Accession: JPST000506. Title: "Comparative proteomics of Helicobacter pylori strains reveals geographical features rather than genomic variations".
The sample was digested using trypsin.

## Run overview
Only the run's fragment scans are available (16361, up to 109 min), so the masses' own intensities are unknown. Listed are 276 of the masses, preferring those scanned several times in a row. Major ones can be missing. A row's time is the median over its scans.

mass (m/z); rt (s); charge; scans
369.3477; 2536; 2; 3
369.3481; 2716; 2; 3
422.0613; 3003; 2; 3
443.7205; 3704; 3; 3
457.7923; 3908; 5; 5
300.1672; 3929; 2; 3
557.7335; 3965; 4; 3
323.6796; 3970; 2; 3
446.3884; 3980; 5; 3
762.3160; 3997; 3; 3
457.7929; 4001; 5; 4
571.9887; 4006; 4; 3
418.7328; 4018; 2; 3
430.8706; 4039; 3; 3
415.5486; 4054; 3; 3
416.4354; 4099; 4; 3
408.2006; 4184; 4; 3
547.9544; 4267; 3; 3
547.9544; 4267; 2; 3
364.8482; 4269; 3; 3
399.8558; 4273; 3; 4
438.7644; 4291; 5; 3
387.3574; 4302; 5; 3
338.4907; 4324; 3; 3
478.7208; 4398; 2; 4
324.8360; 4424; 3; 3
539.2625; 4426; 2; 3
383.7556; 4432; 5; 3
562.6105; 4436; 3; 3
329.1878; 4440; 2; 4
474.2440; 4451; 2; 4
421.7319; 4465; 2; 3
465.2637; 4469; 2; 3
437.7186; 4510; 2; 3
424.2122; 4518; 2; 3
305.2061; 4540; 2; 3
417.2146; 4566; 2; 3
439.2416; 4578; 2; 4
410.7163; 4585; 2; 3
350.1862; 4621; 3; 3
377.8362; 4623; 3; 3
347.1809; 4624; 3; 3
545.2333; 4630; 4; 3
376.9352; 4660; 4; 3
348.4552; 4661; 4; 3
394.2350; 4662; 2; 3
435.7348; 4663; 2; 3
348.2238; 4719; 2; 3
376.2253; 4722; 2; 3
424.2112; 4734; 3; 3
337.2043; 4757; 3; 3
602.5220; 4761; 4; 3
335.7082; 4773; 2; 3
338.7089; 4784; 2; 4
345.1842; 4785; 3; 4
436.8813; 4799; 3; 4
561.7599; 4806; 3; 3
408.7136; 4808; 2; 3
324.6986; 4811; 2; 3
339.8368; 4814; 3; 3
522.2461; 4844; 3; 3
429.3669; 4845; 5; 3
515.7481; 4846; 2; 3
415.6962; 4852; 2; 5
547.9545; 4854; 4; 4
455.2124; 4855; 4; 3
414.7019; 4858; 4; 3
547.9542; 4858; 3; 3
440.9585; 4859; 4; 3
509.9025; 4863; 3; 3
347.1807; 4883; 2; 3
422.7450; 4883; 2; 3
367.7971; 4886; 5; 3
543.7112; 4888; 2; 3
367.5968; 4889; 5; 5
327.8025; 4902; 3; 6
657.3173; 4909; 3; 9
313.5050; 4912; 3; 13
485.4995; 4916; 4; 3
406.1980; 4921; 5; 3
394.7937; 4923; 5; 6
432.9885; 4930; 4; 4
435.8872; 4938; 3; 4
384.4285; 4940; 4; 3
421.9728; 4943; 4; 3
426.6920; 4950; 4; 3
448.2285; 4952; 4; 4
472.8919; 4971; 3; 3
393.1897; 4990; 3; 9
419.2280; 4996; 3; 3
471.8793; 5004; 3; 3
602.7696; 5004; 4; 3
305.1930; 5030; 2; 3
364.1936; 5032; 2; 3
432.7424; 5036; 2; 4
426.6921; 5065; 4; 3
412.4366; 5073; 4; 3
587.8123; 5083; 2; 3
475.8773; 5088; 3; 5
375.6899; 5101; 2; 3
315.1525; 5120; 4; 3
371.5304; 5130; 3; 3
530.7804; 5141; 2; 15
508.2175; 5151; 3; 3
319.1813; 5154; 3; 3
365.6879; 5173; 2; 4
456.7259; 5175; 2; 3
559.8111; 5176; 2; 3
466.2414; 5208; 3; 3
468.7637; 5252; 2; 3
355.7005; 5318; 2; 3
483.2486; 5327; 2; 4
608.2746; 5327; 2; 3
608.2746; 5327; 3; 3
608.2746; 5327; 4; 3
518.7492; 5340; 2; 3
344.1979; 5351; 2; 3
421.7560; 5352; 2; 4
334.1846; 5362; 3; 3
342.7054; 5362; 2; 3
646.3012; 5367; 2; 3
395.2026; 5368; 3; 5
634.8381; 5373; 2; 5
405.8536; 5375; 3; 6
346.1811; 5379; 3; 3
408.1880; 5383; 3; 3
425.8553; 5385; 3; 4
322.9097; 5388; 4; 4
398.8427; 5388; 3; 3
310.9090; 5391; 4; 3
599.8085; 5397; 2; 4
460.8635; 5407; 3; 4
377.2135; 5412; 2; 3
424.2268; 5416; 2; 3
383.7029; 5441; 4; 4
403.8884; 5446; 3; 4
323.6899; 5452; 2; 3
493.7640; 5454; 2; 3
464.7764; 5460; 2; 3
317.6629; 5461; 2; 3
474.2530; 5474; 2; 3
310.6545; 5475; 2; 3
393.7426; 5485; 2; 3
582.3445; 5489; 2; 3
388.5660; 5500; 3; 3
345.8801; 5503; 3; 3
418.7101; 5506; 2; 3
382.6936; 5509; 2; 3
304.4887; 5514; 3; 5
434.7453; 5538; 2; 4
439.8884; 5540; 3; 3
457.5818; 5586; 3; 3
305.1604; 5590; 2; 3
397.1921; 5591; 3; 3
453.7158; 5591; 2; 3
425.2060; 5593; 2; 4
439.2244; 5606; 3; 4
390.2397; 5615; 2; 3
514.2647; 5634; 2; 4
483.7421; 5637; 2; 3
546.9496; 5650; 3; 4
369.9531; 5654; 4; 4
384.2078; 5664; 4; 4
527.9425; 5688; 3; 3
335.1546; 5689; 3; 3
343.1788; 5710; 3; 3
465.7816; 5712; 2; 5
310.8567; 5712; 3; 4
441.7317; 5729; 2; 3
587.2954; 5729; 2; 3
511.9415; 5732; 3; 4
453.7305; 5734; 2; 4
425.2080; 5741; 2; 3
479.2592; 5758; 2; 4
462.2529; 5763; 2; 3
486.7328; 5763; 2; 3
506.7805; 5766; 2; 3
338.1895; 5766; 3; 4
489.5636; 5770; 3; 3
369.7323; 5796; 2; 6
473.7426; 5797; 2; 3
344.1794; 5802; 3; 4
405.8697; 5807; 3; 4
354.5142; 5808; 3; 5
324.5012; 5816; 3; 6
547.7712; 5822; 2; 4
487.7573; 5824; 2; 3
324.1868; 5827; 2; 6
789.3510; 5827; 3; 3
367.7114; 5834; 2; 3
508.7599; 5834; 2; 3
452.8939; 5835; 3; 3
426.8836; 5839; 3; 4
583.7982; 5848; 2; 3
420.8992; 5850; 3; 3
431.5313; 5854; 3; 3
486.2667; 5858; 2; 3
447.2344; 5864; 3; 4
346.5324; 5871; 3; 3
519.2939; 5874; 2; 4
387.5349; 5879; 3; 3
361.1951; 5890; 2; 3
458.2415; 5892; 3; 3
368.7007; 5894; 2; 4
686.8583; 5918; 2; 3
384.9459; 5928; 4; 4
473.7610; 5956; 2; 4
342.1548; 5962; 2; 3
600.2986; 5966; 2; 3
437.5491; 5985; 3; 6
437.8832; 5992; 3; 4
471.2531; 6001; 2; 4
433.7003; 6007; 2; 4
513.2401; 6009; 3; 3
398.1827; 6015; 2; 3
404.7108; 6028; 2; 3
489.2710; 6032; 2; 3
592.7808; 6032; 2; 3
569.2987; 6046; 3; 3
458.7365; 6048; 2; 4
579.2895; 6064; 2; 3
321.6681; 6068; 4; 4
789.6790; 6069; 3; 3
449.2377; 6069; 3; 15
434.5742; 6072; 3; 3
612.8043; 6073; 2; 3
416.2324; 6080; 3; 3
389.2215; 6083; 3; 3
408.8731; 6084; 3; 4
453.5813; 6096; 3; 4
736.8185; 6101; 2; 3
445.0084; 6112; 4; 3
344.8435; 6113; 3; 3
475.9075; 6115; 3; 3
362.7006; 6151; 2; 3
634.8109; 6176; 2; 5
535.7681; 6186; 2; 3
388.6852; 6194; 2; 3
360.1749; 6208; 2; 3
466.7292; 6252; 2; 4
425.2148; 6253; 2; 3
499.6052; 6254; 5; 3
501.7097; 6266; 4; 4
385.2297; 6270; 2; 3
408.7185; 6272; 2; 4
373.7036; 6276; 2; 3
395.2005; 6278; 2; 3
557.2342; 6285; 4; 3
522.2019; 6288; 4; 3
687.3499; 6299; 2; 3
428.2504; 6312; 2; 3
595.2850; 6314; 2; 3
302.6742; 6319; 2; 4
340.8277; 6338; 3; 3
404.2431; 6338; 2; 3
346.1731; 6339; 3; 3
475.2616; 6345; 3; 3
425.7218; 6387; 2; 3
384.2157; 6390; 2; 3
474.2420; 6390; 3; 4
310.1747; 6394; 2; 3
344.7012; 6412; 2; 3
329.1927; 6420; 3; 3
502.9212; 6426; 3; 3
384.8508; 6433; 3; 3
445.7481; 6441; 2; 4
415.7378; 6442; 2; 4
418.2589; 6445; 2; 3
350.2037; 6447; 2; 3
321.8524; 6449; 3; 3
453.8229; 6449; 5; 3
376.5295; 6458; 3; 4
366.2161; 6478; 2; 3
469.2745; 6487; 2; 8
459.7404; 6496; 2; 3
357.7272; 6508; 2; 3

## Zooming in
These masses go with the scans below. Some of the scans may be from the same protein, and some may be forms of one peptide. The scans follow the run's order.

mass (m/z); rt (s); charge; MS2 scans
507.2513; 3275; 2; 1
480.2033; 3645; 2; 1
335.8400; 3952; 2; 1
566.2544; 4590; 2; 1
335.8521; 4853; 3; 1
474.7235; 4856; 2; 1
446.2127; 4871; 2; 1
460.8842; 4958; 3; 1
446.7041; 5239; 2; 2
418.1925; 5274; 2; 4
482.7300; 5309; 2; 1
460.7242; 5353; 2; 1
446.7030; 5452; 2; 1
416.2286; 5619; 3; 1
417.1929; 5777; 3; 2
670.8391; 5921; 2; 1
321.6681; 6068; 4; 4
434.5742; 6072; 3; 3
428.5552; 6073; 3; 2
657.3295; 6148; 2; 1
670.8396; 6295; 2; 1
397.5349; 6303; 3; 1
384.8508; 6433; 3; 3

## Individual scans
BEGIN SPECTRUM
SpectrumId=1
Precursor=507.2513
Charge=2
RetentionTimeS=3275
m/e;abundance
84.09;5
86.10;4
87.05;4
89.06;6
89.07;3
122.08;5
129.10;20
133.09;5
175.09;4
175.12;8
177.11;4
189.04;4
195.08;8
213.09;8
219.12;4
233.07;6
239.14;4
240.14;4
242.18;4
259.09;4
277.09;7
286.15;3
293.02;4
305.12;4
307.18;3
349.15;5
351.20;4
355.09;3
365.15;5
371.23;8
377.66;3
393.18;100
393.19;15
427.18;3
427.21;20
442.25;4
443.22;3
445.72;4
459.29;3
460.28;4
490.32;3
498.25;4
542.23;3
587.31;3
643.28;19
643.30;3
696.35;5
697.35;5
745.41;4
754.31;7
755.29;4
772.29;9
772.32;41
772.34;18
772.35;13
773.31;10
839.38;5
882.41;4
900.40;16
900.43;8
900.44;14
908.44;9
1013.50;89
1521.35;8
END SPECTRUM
Labelled peaks: y1+ +R 175.12, y3+ +HD 427.21, y4+ +D 542.23, y5+ +T 643.28, y6+ +E 772.32, y7+ +K 900.40, b3+ +IKE 371.23, b5+ +TD 587.31, b7+ +HD 839.38, y6-H2O+ 754.31, y6-NH3+ 755.29, y6-H2O++ 377.66, y7-H2O+ 882.41, parent-H2O++ 498.25, parent+ 1013.50
Best candidate: IKETDHDR
Conf.: firm, 99%
Source protein: Neuraminyllactose-binding hemagglutinin (F7218_05985, A0A7K1P149)

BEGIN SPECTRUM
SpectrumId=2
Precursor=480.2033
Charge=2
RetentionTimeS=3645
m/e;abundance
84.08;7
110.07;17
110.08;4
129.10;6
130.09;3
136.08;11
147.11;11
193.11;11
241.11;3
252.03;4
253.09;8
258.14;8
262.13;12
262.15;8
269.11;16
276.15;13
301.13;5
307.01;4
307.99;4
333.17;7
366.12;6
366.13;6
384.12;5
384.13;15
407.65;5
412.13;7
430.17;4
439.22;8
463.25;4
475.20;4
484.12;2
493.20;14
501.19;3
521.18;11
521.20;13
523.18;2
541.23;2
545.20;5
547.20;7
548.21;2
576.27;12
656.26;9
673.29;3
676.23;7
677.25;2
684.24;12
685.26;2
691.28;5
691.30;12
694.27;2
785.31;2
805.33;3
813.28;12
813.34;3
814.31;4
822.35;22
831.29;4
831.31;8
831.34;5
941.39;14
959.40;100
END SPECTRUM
Labelled peaks: y1+ +K 147.11, y2+ +E 276.15, y3+ +Y 439.22, y4+ +H 576.27, y5+ +D 691.30, y6+ +M 822.35, b2+ +HM 269.11, b3+ +D 384.13, b4+ +H 521.20, b5+ +Y 684.24, b6+ +E 813.28, y1-NH3+ 130.09, y2-H2O+ 258.14, y5-H2O+ 673.29, y6-NH3+ 805.33, b3-H2O+ 366.12, a2+ 241.11, a4+ 493.20, a5+ 656.26, parent+ 959.40, int(MDHY) 547.20, imm H 110.07, imm Y 136.08
Best candidate: HMDHYEK
Conf.: firm, 99%
Source protein: Neuraminyllactose-binding hemagglutinin (F7218_05985, A0A7K1P149)

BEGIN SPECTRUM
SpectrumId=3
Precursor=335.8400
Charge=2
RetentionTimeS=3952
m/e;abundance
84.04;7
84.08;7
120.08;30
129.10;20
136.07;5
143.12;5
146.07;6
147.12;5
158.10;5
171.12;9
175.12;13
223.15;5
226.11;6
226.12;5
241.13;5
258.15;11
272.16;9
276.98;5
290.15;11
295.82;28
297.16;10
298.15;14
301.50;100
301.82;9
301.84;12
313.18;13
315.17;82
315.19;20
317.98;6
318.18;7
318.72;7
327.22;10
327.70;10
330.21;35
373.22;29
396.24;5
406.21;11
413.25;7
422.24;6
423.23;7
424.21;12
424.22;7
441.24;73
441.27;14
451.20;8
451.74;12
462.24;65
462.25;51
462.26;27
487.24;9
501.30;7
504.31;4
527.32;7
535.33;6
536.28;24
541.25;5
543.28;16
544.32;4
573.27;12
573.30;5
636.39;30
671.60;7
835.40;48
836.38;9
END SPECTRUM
Labelled peaks: no ion series assigned
Best candidate: not identified

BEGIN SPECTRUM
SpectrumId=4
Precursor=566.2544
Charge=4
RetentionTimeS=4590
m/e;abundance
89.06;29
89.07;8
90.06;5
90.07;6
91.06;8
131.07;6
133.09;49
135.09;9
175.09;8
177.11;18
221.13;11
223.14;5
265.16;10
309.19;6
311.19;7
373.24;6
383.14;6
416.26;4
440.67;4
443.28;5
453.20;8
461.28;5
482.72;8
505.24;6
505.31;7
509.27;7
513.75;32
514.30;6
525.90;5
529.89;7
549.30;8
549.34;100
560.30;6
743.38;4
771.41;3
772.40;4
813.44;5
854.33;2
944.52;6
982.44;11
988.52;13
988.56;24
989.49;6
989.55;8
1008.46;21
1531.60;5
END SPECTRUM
Labelled peaks: no ion series assigned
Best candidate: unidentified

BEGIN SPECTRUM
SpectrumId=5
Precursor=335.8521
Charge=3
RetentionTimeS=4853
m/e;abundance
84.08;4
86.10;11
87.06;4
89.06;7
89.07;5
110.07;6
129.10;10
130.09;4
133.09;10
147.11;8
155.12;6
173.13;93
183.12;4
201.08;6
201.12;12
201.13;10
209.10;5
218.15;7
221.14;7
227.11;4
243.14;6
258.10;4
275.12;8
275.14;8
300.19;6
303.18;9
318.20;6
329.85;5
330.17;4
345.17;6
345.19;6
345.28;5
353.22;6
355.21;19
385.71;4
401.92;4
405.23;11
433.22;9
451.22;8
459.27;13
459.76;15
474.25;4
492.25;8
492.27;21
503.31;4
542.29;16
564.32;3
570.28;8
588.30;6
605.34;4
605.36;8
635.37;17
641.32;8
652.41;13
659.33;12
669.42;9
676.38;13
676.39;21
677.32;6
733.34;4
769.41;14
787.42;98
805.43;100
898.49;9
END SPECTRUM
Labelled peaks: y1+ +K 147.11, y2+ +A 218.15, y3+ +H 355.21, y4+ +H 492.27, y5+ +L 605.36, y5++ 303.18, y6+ +A 676.39, y7+ +E 805.43, y8++ +L 459.76, b3+ +SLE 330.17, y1-H2O+ 129.10, y1-NH3+ 130.09, y7-H2O+ 787.42, a2+ 173.13, parent-H2O+++ 329.85, int(HA) 209.10, imm L/I 86.10, imm H 110.07
Best candidate: SLEALHHAK
Conf.: firm, 99%
Source protein: 8-amino-7-oxononanoate synthase (HP_0598, O25320)

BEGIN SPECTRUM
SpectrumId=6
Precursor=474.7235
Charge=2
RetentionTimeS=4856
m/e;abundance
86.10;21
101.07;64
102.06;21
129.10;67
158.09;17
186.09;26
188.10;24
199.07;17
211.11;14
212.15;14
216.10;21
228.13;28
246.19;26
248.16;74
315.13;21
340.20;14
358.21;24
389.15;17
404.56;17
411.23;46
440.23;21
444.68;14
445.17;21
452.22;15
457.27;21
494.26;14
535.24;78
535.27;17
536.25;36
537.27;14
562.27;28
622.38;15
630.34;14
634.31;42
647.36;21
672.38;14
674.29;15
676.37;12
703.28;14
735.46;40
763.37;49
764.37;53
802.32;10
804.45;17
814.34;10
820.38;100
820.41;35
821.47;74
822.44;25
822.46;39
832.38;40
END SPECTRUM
Labelled peaks: y2+ +VK 246.19, y4+ +C[Carbamidomethyl]E 535.24, y5+ +V 634.31, y6+ +E 763.37, y7+ +G 820.38, b2+ +[Carbamidomethyl]-AG 186.09, b3+ +E 315.13, b6+ +VC[Carbamidomethyl]E 703.28, b7+ +V 802.32, a1+ 101.07, a2+ 158.09, int(EVC[Carbamidomethyl]) 389.15
Best candidate: [Carbamidomethyl]-AGEVC[Carbamidomethyl]EVK
Conf.: good, 85%
Source protein: Large ribosomal subunit protein bL9 (rplI, P56035)

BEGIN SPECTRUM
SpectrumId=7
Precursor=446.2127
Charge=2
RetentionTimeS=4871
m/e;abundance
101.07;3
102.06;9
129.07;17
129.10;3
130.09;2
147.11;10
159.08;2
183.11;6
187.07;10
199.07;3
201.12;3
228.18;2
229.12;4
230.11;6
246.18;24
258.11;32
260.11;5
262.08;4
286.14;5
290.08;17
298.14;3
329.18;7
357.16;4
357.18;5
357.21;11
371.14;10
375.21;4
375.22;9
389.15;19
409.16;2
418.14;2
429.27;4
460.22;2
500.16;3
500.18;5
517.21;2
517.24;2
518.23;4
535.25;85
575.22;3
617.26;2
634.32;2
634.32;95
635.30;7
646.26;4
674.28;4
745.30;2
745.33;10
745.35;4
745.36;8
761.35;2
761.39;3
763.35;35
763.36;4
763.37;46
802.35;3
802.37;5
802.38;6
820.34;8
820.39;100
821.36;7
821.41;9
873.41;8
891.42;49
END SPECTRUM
Relative to scan 6, this peptide measures about 57.02 Da lighter. The peaks in common include that scan's y2+, y4+, y5+, y6+ and y7+. Shifted by that mass: scan 6's b2+ to 129.07, b3+ to 258.11, b6+ to 646.26.
Labelled peaks: y1+ +K 147.11, y2+ +V 246.18, y3+ +E 375.22, y4+ +C[Carbamidomethyl] 535.25, y5+ +V 634.32, y6+ +E 763.37, y7+ +G 820.39, b2+ +AG 129.07, b3+ +E 258.11, b4+ +V 357.18, b5+ +C[Carbamidomethyl] 517.21, b6+ +E 646.26, b7+ +V 745.33, y1-H2O+ 129.10, y1-NH3+ 130.09, y3-H2O+ 357.21, y4-H2O+ 517.24, y4-NH3+ 518.23, y6-H2O+ 745.35, y7-H2O+ 802.38, a3+ 230.11, a4+ 329.18, parent+ 891.42, int(VC[Carbamidomethyl]) 260.11, int(GEV) 286.14, int(EVC[Carbamidomethyl]-H2O) 371.14, int(EVC[Carbamidomethyl]) 389.15, imm E 102.06
Best candidate: AGEVC[Carbamidomethyl]EVK
Conf.: firm, 99%
Source protein: Large ribosomal subunit protein bL9 (rplI, P56035)

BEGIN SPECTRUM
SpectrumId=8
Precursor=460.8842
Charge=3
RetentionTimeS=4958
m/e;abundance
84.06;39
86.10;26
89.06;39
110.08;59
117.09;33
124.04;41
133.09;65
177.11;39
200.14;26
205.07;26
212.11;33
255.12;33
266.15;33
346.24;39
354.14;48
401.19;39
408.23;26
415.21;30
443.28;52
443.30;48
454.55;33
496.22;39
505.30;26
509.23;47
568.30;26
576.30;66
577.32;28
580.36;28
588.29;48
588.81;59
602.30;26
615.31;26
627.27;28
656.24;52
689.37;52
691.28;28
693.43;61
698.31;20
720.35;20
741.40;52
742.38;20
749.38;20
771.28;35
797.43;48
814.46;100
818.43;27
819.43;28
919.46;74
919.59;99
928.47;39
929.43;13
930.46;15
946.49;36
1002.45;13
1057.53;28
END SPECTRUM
Labelled peaks: y3+ +AKK 346.24, y5+ +DD 576.30, y7+ +EL 818.43, y8+ +Q 946.49, y10++ +TQ 588.29, b6+ 691.28, y8-H2O+ 928.47, y9-NH3+ 1057.53, parent-H2O+++ 454.55, y7+ M+1 819.43
Best candidate: GM[Oxidation]TQQELDDAKK at M+1
Conf.: firm, 98%
Source protein: Non-peptidase homolog YmxG (ymxG, O25371)

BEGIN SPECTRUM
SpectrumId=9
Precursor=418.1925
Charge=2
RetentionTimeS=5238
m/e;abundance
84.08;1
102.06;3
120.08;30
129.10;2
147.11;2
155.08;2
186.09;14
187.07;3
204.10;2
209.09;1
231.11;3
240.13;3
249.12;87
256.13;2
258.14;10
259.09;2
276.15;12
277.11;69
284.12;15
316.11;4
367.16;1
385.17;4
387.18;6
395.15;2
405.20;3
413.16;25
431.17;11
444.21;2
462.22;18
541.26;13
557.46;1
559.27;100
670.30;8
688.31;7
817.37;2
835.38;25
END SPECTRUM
Labelled peaks: y1+ +K 147.11, y2+ +E 276.15, y3+ +E 405.20, y4+ +G 462.22, y5+ +P 559.27, y6+ +E 688.31, b2+ +FE 277.11, y1-H2O+ 129.10, y2-H2O+ 258.14, y3-H2O+ 387.18, y4-H2O+ 444.21, y5-H2O+ 541.26, y6-H2O+ 670.30, a2+ 249.12, parent+ 835.38, int(PG) 155.08, int(GE) 187.07, int(EE) 259.09, int(EPG) 284.12, int(GEE) 316.11, int(EPGE) 413.16, imm F 120.08
Best candidate: FEPGEEK
Conf.: firm, 99%
Source protein: Urease subunit alpha (ureA, Q9ZMZ4)

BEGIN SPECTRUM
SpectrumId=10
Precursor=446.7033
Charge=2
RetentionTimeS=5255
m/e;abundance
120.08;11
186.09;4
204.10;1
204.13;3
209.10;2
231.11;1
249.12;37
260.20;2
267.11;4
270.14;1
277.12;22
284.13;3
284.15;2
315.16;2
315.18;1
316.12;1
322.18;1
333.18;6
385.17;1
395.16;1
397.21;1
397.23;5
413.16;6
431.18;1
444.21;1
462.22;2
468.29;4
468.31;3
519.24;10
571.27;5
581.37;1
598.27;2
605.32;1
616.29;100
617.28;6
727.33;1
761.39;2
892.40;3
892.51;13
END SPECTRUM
Labelled peaks: y1+ +K[Carbamidomethyl] 204.13, y2+ +E 333.18, y3+ +E 462.22, y4+ +G 519.24, y5+ +P 616.29, b2+ +FE 277.12, y2-H2O+ 315.16, y3-H2O+ 444.21, y5-H2O+ 598.27, y6-H2O+ 727.33, a2+ 249.12, parent+ 892.40, int(GEE) 316.12, int(EPGE) 413.16, imm F 120.08
Best candidate: FEPGEEK[Carbamidomethyl]
Conf.: tentative, 50%
Alternatives: FEPGEE[Carbamidomethyl]K (speculative, 15%)
Source protein: Urease subunit alpha (ureA, Q9ZMZ4), if the peptide is right

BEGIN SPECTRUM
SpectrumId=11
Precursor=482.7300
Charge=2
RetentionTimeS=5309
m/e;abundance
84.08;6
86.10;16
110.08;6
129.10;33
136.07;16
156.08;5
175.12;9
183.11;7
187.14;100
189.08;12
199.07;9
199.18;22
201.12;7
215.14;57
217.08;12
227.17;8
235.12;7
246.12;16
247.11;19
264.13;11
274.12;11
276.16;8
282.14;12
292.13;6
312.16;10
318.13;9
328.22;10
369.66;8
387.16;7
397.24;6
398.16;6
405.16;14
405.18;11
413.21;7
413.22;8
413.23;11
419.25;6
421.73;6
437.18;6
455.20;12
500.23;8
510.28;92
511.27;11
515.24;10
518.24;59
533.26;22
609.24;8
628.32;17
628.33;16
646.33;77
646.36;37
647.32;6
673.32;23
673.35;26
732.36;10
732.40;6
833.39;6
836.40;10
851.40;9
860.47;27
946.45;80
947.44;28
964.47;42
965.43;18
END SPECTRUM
Labelled peaks: y1+ +R 175.12, y2+ +T 276.16, y3+ +H 413.22, y4+ +P 510.28, y5+ +Y 673.35, y6+ +Y 836.40, b2+ +QY 292.13, b3+ +Y 455.20, b2-H2O+ 274.12, b3-H2O+ 437.18, a2+ 264.13, imm Y 136.07
Best candidate: QYYPHTR
Conf.: good, 90%
Source protein: 3-octaprenyl-4-hydroxybenzoate carboxy-lyase (ubiD, A0AAD1G3T4) (or a close relative)

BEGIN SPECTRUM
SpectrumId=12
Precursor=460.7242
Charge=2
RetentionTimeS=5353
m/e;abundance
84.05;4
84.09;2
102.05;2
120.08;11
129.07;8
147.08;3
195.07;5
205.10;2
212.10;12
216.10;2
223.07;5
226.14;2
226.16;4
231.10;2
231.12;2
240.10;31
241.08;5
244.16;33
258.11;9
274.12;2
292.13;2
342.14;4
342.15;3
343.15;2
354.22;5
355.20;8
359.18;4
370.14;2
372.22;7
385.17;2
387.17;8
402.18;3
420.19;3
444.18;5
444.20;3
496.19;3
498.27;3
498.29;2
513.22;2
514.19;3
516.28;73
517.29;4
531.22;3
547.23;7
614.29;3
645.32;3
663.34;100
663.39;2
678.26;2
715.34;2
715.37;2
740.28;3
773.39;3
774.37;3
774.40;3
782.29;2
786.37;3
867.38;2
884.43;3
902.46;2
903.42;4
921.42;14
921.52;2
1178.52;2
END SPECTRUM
Labelled peaks: y2+ +PK 244.16, y3+ +Q 372.22, y5+ +GS 516.28, y6+ +F 663.34, b2+ +EQ 258.11, y2-H2O+ 226.16, y3-NH3+ 355.20, y5-H2O+ 498.27, y7-H2O+ 773.39, y7-NH3+ 774.37, b2-H2O+ 240.10, b2-NH3+ 241.08, b3-H2O+ 387.17, b4-H2O+ 444.18, b5-H2O+ 531.22, a1+ 102.05, int(FGS-H2O) 274.12, int(FGS) 292.13, imm F 120.08
Best candidate: EQFGSQPK
Conf.: good, 95%
Source protein: a variant or close relative of Arginine--tRNA ligase (argS, P56128)

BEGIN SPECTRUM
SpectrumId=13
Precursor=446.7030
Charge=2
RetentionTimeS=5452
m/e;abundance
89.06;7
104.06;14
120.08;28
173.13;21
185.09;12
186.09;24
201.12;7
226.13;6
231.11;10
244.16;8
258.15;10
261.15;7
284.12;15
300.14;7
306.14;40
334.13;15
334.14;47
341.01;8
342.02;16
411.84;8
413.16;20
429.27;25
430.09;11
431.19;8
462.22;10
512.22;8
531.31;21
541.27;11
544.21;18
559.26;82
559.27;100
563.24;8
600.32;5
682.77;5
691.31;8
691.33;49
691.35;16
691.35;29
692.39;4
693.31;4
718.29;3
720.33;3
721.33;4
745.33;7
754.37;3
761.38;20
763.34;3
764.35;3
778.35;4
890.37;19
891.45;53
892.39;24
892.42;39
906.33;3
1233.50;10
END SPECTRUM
Against scan 9, the neutral mass is about 57.02 Da heavier. Shared peaks include that scan's y4+ and y5+. Shifted by that mass: that scan's b2+ to 334.14, y6+ to 745.33.
Labelled peaks: y4+ 462.22, y5+ +P 559.27, y6+ +E[Carbamidomethyl] 745.33, b2+ +FE[Carbamidomethyl] 334.14, b3+ +P 431.19, y5-H2O+ 541.27, a2+ 306.14, int(PGE) 284.12, int(PGEE) 413.16
Best candidate: FE[Carbamidomethyl]PGEEK
Conf.: fair, 65%
Alternatives: [Carbamidomethyl]-FEPGEEK (speculative, 10%)
Source protein: Urease subunit alpha (ureA, Q9ZMZ4), if the peptide is right

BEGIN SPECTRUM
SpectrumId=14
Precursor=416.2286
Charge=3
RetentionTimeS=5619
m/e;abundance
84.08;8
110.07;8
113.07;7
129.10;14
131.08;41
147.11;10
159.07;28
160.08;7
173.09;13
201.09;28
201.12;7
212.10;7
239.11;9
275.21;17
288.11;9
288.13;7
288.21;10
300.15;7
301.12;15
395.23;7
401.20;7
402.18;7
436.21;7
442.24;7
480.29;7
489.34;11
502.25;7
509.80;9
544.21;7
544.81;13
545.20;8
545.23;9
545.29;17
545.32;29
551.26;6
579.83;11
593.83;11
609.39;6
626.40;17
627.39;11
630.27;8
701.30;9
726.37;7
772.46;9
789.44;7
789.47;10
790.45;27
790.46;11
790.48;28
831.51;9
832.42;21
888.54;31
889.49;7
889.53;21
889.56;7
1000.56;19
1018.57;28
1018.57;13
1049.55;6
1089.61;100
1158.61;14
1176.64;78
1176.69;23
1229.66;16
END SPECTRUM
Labelled peaks: y1+ +K 147.11, y2+ +K 275.21, y4+ +TL 489.34, y5+ +H 626.40, y6+ +Y 789.47, y6++ 395.23, y7+ +V 888.54, y9++ +AE 544.81, b2+ +AS 159.07, y1-H2O+ 129.10, y5-NH3+ 609.39, y8-NH3+ 1000.56, y10-NH3+ 1158.61, b3-H2O+ 212.10, a2+ 131.08, int(YHT) 402.18, int(HTLK) 480.29, imm K-NH3 84.08, imm H 110.07
Best candidate: ASAEVYHTLKK
Conf.: firm, 99%
Source protein: Enolase (eno, P48285)

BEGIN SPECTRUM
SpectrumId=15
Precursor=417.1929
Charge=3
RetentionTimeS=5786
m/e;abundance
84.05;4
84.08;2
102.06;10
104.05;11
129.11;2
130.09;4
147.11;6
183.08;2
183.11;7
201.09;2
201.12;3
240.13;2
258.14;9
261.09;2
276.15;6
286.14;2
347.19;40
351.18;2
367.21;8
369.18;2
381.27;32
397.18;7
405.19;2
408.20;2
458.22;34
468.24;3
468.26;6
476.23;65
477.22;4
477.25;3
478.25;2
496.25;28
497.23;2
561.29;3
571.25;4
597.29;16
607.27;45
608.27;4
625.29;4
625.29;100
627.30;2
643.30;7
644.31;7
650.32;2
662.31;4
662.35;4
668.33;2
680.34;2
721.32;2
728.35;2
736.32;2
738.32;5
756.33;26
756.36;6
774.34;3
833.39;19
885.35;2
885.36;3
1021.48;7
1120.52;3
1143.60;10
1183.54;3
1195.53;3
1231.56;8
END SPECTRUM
Labelled peaks: y1+ +K 147.11, y2+ +E 276.15, y3+ +A 347.19, y4+ +E 476.23, y5+ +M 607.27, y6+ +E 736.32, y9+ +VRE 1120.52, b5+ 643.30, b6+ +M 774.34, y1-NH3+ 130.09, y2-H2O+ 258.14, y4-H2O+ 458.22, b3-H2O+ 367.21, b4-H2O+ 496.25, b4-NH3+ 497.23, b5-H2O+ 625.29, b6-H2O+ 756.33, b7-H2O+ 885.36, a1+ 102.06, a2+ 201.12, parent++ 625.29, int(EA-H2O) 183.08, int(EA) 201.09, int(EM) 261.09, imm M 104.05
Best candidate: EVREEMEAEK
Conf.: firm, 99%
Source protein: Nitrogen fixation protein NifU (nifU, A0A1V3ABQ3)

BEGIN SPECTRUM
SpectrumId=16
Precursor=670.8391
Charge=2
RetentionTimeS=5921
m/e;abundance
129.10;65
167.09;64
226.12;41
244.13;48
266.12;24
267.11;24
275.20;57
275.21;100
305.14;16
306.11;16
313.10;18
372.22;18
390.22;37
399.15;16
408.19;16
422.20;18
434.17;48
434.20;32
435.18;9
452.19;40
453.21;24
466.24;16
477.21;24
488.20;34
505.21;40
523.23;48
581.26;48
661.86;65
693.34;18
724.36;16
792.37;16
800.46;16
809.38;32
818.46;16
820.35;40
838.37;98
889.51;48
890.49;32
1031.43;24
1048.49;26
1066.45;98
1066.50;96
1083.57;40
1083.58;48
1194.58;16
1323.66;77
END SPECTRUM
Labelled peaks: y7+ 818.46, y8+ +A 889.51, y9+ +H[Carbamidomethyl] 1083.58, b3+ +EQH[Carbamidomethyl] 452.19, b4+ +A 523.23, b7+ +SLD 838.37, b9+ +LD 1066.50, b10+ +K 1194.58, y7-H2O+ 800.46, b4-H2O+ 505.21, b7-H2O+ 820.35
Best candidate: EQH[Carbamidomethyl]ASLDLDKK
Conf.: fair, 75%
Source protein: Large ribosomal subunit protein bL9 (rplI, P56035) (or a close relative), if the peptide is right

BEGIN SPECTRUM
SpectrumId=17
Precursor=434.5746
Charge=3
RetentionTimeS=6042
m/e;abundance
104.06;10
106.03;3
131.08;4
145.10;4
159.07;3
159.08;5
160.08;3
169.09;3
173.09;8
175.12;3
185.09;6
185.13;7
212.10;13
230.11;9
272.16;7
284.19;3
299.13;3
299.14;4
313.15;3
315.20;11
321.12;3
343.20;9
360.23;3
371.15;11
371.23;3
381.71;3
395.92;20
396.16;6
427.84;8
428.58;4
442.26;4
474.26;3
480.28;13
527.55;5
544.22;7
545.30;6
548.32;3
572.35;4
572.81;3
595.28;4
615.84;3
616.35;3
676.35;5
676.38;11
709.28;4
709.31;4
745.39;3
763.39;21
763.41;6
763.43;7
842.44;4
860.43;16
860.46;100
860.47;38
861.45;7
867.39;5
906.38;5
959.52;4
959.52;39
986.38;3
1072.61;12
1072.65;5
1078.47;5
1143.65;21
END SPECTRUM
Labelled peaks: y1+ +R 175.12, y3+ +GK 360.23, y5+ +ST 548.32, y7+ +GA 676.38, y8+ +S 763.41, y9+ +P 860.46, y10+ +V 959.52, y11+ +I 1072.61, y12+ +A 1143.65, y13++ +S 615.84, b2+ +AS 159.08, b3+ +A 230.11, b4+ +I 343.20, b5+ +V 442.26, y8-H2O+ 745.39, y9-H2O+ 842.44, b3-H2O+ 212.10, a4+ 315.20, parent-H2O+++ 428.58, int(PS) 185.09, int(AI) 185.13, int(SAI) 272.16, int(AIV) 284.19
Best candidate: ASAIVPSGASTGKR
Conf.: firm, 99%
Source protein: Enolase (eno, P48285)

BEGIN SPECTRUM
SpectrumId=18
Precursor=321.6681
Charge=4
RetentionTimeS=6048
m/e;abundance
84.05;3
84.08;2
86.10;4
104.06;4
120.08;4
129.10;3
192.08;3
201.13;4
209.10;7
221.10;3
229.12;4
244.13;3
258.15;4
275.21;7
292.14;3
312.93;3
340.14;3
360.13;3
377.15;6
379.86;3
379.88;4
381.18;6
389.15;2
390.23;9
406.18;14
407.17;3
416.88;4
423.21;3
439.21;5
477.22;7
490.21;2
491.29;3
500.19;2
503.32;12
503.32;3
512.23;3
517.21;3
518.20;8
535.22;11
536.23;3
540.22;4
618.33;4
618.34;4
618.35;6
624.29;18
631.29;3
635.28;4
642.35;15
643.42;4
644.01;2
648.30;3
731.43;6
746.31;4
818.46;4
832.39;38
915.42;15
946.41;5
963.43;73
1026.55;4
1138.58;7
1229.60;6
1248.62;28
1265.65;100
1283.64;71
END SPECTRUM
Labelled peaks: y2+ +KK 275.21, y3+ +D 390.23, y4+ +L 503.32, y5+ +D 618.35, y6+ +L 731.43, y7+ +S 818.46, y9+ +HA 1026.55, b10+++ 379.86, b3-H2O+ 377.15, b5-H2O+ 535.22, b6-H2O+ 648.30, b8-NH3++ 439.21, imm L/I 86.10
Best candidate: EQHASLDLDKK
Conf.: good, 90%
Source protein: Large ribosomal subunit protein bL9 (rplI, P56035) (or a close relative)

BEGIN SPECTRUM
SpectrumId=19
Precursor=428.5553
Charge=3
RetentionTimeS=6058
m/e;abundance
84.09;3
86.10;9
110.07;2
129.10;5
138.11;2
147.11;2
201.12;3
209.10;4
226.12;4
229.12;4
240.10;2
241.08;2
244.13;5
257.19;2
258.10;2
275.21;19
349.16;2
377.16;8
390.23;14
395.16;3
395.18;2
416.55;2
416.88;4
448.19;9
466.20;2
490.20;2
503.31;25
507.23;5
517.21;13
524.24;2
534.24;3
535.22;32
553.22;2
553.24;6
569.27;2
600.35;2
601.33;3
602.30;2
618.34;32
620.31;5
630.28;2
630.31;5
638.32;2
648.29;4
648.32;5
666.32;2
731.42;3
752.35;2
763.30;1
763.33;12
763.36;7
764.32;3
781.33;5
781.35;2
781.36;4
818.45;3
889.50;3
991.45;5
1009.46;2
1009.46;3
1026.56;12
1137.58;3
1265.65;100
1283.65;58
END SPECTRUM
The same neutral mass as scan 18, in a different charge state and at about the same time. Recurring here: that scan's y2+, y3+, y4+, y5+, y6+, y7+ and y9+.
Labelled peaks: y1+ +K 147.11, y2+ +K 275.21, y2++ 138.11, y3+ +D 390.23, y4+ +L 503.31, y5+ +D 618.34, y6+ +L 731.42, y7+ +S 818.45, y8+ +A 889.50, y9+ +H 1026.56, b2+ +EQ 258.10, b3+ +H 395.16, b4+ +A 466.20, b5+ +S 553.24, b6+ +L 666.32, b7+ +D 781.35, b9+ +LD 1009.46, b10++ +K 569.27, y1-H2O+ 129.10, y5-NH3+ 601.33, y10-NH3+ 1137.58, b2-H2O+ 240.10, b2-NH3+ 241.08, b3-H2O+ 377.16, b4-H2O+ 448.19, b5-H2O+ 535.22, b6-H2O+ 648.32, b7-H2O+ 763.33, b7-NH3+ 764.32, b9-H2O+ 991.45, a6+ 638.32, parent+ 1283.65, int(SL) 201.12, int(HA) 209.10, int(LD) 229.12, int(DK) 244.13, imm L/I 86.10, imm H 110.07
Best candidate: EQHASLDLDKK
Conf.: firm, 99%
Source protein: Large ribosomal subunit protein bL9 (rplI, P56035) (or a close relative)

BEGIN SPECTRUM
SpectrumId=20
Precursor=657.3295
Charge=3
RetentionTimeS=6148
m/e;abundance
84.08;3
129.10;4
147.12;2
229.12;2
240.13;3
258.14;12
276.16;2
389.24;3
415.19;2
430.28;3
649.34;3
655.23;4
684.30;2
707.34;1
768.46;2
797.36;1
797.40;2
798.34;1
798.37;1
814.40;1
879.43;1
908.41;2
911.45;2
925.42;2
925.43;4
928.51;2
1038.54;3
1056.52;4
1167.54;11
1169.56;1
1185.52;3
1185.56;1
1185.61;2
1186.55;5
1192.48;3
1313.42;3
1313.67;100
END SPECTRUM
Labelled peaks: no ion series assigned
Best candidate: no peptide assigned

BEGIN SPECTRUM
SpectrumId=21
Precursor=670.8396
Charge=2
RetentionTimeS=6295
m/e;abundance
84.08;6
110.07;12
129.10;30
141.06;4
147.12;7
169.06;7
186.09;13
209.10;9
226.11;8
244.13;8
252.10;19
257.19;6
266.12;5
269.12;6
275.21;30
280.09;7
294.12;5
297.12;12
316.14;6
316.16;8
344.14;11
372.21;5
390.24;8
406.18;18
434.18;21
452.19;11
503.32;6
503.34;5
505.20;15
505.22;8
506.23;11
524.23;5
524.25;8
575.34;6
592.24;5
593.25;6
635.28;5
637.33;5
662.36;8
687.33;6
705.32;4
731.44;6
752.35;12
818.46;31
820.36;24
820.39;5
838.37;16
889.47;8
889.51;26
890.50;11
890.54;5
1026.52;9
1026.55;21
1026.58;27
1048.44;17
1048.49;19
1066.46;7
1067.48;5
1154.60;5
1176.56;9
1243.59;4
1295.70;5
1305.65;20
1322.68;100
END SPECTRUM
Relative to scan 19, this peptide measures about 57.02 Da heavier. Recurring here: that scan's y2+, y3+, y4+, y6+, y7+, y8+ and y9+. Shifted by that mass: scan 19's b3+ to 452.19, b7+ to 838.37, b9+ to 1066.46.
Labelled peaks: y2+ +KK 275.21, y3+ +D 390.24, y4+ +L 503.32, y6+ +LD 731.44, y7+ +S 818.46, y8+ +A 889.51, y9+ +H 1026.55, y10+ +Q 1154.60, b3+ +E[Carbamidomethyl]QH 452.19, b7+ 838.37, b9+ +LD 1066.46, y1-H2O+ 129.10, b2-H2O+ 297.12, b3-H2O+ 434.18, b4-H2O+ 505.22, b5-H2O+ 592.24, b6-H2O+ 705.32, b7-H2O+ 820.36, b9-H2O+ 1048.49, b10-H2O+ 1176.56, imm K-NH3 84.08, imm H 110.07
Best candidate: E[Carbamidomethyl]QHASLDLDKK
Conf.: tentative, 60%
Alternatives: [Carbamidomethyl]-EQHASLDLDKK (speculative, 25%)
Source protein: Large ribosomal subunit protein bL9 (rplI, P56035) (or a close relative)

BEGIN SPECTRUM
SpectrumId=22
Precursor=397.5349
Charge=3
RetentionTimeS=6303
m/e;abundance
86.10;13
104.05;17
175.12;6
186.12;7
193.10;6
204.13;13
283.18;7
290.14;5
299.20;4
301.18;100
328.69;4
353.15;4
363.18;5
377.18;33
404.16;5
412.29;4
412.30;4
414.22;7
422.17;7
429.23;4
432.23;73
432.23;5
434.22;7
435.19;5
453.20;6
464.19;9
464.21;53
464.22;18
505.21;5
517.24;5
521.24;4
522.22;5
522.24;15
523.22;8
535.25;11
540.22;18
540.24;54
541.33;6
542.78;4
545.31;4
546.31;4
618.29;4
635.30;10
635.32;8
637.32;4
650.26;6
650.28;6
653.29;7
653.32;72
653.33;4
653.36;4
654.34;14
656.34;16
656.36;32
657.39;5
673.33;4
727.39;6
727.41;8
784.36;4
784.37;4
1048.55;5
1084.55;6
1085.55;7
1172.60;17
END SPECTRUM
Labelled peaks: y1+ +R 175.12, y2+ +D 290.14, y3+ +S 377.18, y4+ +S 464.21, y5+ +A 535.25, y6+ +D 650.28, b2+ +K[Carbamidomethyl]L 299.20, b3+ +L 412.29, b4+ +E 541.33, b5+ +D 656.36, b5++ 328.69, b6+ +A 727.39, y5-H2O+ 517.24, imm L/I 86.10
Best candidate: K[Carbamidomethyl]LLEDASSDR
Conf.: fair, 65%
Alternatives: [Carbamidomethyl]-KLLEDASSDR (speculative, 25%)
Source protein: ATP synthase epsilon chain (atpC, P56084)

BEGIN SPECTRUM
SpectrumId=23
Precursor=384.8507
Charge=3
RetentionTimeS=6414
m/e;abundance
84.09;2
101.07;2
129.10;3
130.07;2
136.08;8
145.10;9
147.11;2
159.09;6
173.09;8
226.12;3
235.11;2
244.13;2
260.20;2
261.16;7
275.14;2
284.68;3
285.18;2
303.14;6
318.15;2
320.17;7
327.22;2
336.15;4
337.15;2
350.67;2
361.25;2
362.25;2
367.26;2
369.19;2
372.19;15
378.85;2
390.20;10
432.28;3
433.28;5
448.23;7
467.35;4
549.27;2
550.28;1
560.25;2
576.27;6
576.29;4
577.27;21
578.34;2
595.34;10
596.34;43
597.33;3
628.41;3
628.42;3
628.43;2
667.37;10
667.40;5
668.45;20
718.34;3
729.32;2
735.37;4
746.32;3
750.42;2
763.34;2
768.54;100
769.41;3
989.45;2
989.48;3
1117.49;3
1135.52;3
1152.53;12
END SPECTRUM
Labelled peaks: y1+ +K 147.11, y2+ +N 261.16, y3+ +E 390.20, y4+ +W 576.27, y7+ +RQE 989.48, b2+ +YR 320.17, b3+ +Q 448.23, b4+ +E 577.27, b5+ +W 763.34, y1-H2O+ 129.10, y2-NH3+ 244.13, y3-H2O+ 372.19, b2-NH3+ 303.14, b4-NH3+ 560.25, b5-NH3+ 746.32, parent-H2O+++ 378.85, imm Y 136.08, imm W 159.09
Best candidate: YRQEWENK
Conf.: firm, 99%
Source protein: CTP synthase (pyrG, Q9ZM99)
Probably mixed in: TAYATIK (2+, m/z 384.21): b2+ 173.09, y2+ 260.20, b3+ 336.15, y3+ 361.25, y4+ 432.28, y5+ 595.34

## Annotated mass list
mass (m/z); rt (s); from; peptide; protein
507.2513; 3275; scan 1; IKETDHDR; Neuraminyllactose-binding hemagglutinin (A0A7K1P149)
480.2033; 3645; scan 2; HMDHYEK; Neuraminyllactose-binding hemagglutinin (A0A7K1P149)
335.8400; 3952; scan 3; unassigned; -
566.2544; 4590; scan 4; unassigned; -
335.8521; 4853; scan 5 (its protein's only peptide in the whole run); SLEALHHAK; HP_0598 (rests on one peptide)
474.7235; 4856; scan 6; [Carbamidomethyl]-AGEVC[Carbamidomethyl]EVK; rplI
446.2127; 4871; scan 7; AGEVC[Carbamidomethyl]EVK; rplI
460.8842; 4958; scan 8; GM[Oxidation]TQQELDDAKK at M+1; ymxG
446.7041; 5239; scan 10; FEPGEEK[Carbamidomethyl] (only a guess); ureA, if the peptide is right
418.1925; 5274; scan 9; FEPGEEK; ureA
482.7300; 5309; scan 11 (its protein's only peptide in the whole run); QYYPHTR; ubiD (or a close relative) (rests on one peptide)
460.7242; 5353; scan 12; EQFGSQPK; a variant or close relative of argS
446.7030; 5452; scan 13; FE[Carbamidomethyl]PGEEK (uncertain); ureA, if the peptide is right
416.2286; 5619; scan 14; ASAEVYHTLKK; eno
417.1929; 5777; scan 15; EVREEMEAEK; nifU
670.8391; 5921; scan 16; EQH[Carbamidomethyl]ASLDLDKK (uncertain); rplI (or a close relative), if the peptide is right
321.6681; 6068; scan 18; EQHASLDLDKK; rplI (or a close relative)
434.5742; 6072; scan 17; ASAIVPSGASTGKR; eno
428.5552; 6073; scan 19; EQHASLDLDKK; rplI (or a close relative)
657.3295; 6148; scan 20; unassigned; -
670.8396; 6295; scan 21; E[Carbamidomethyl]QHASLDLDKK (site uncertain); rplI (or a close relative)
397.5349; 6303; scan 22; K[Carbamidomethyl]LLEDASSDR (site uncertain); atpC
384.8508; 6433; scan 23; YRQEWENK; pyrG

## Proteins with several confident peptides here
- Scans 1 and 2: 2 peptides of Neuraminyllactose-binding hemagglutinin (F7218_05985, A0A7K1P149). These scans cover residues 202-209 and 234-240 of its 249 residues.
- Scans 6, 7, 18, 19 and 21: 2 peptides of Large ribosomal subunit protein bL9 (rplI, P56035). These scans cover residues 15-22 and 104-114 of its 149 residues. 1 of the peptides could also come from a close relative. Scan 16 may belong here too.
- Scans 14 and 17: 2 peptides of Enolase (eno, P48285). These scans cover residues 33-46 and 181-191 of its 426 residues.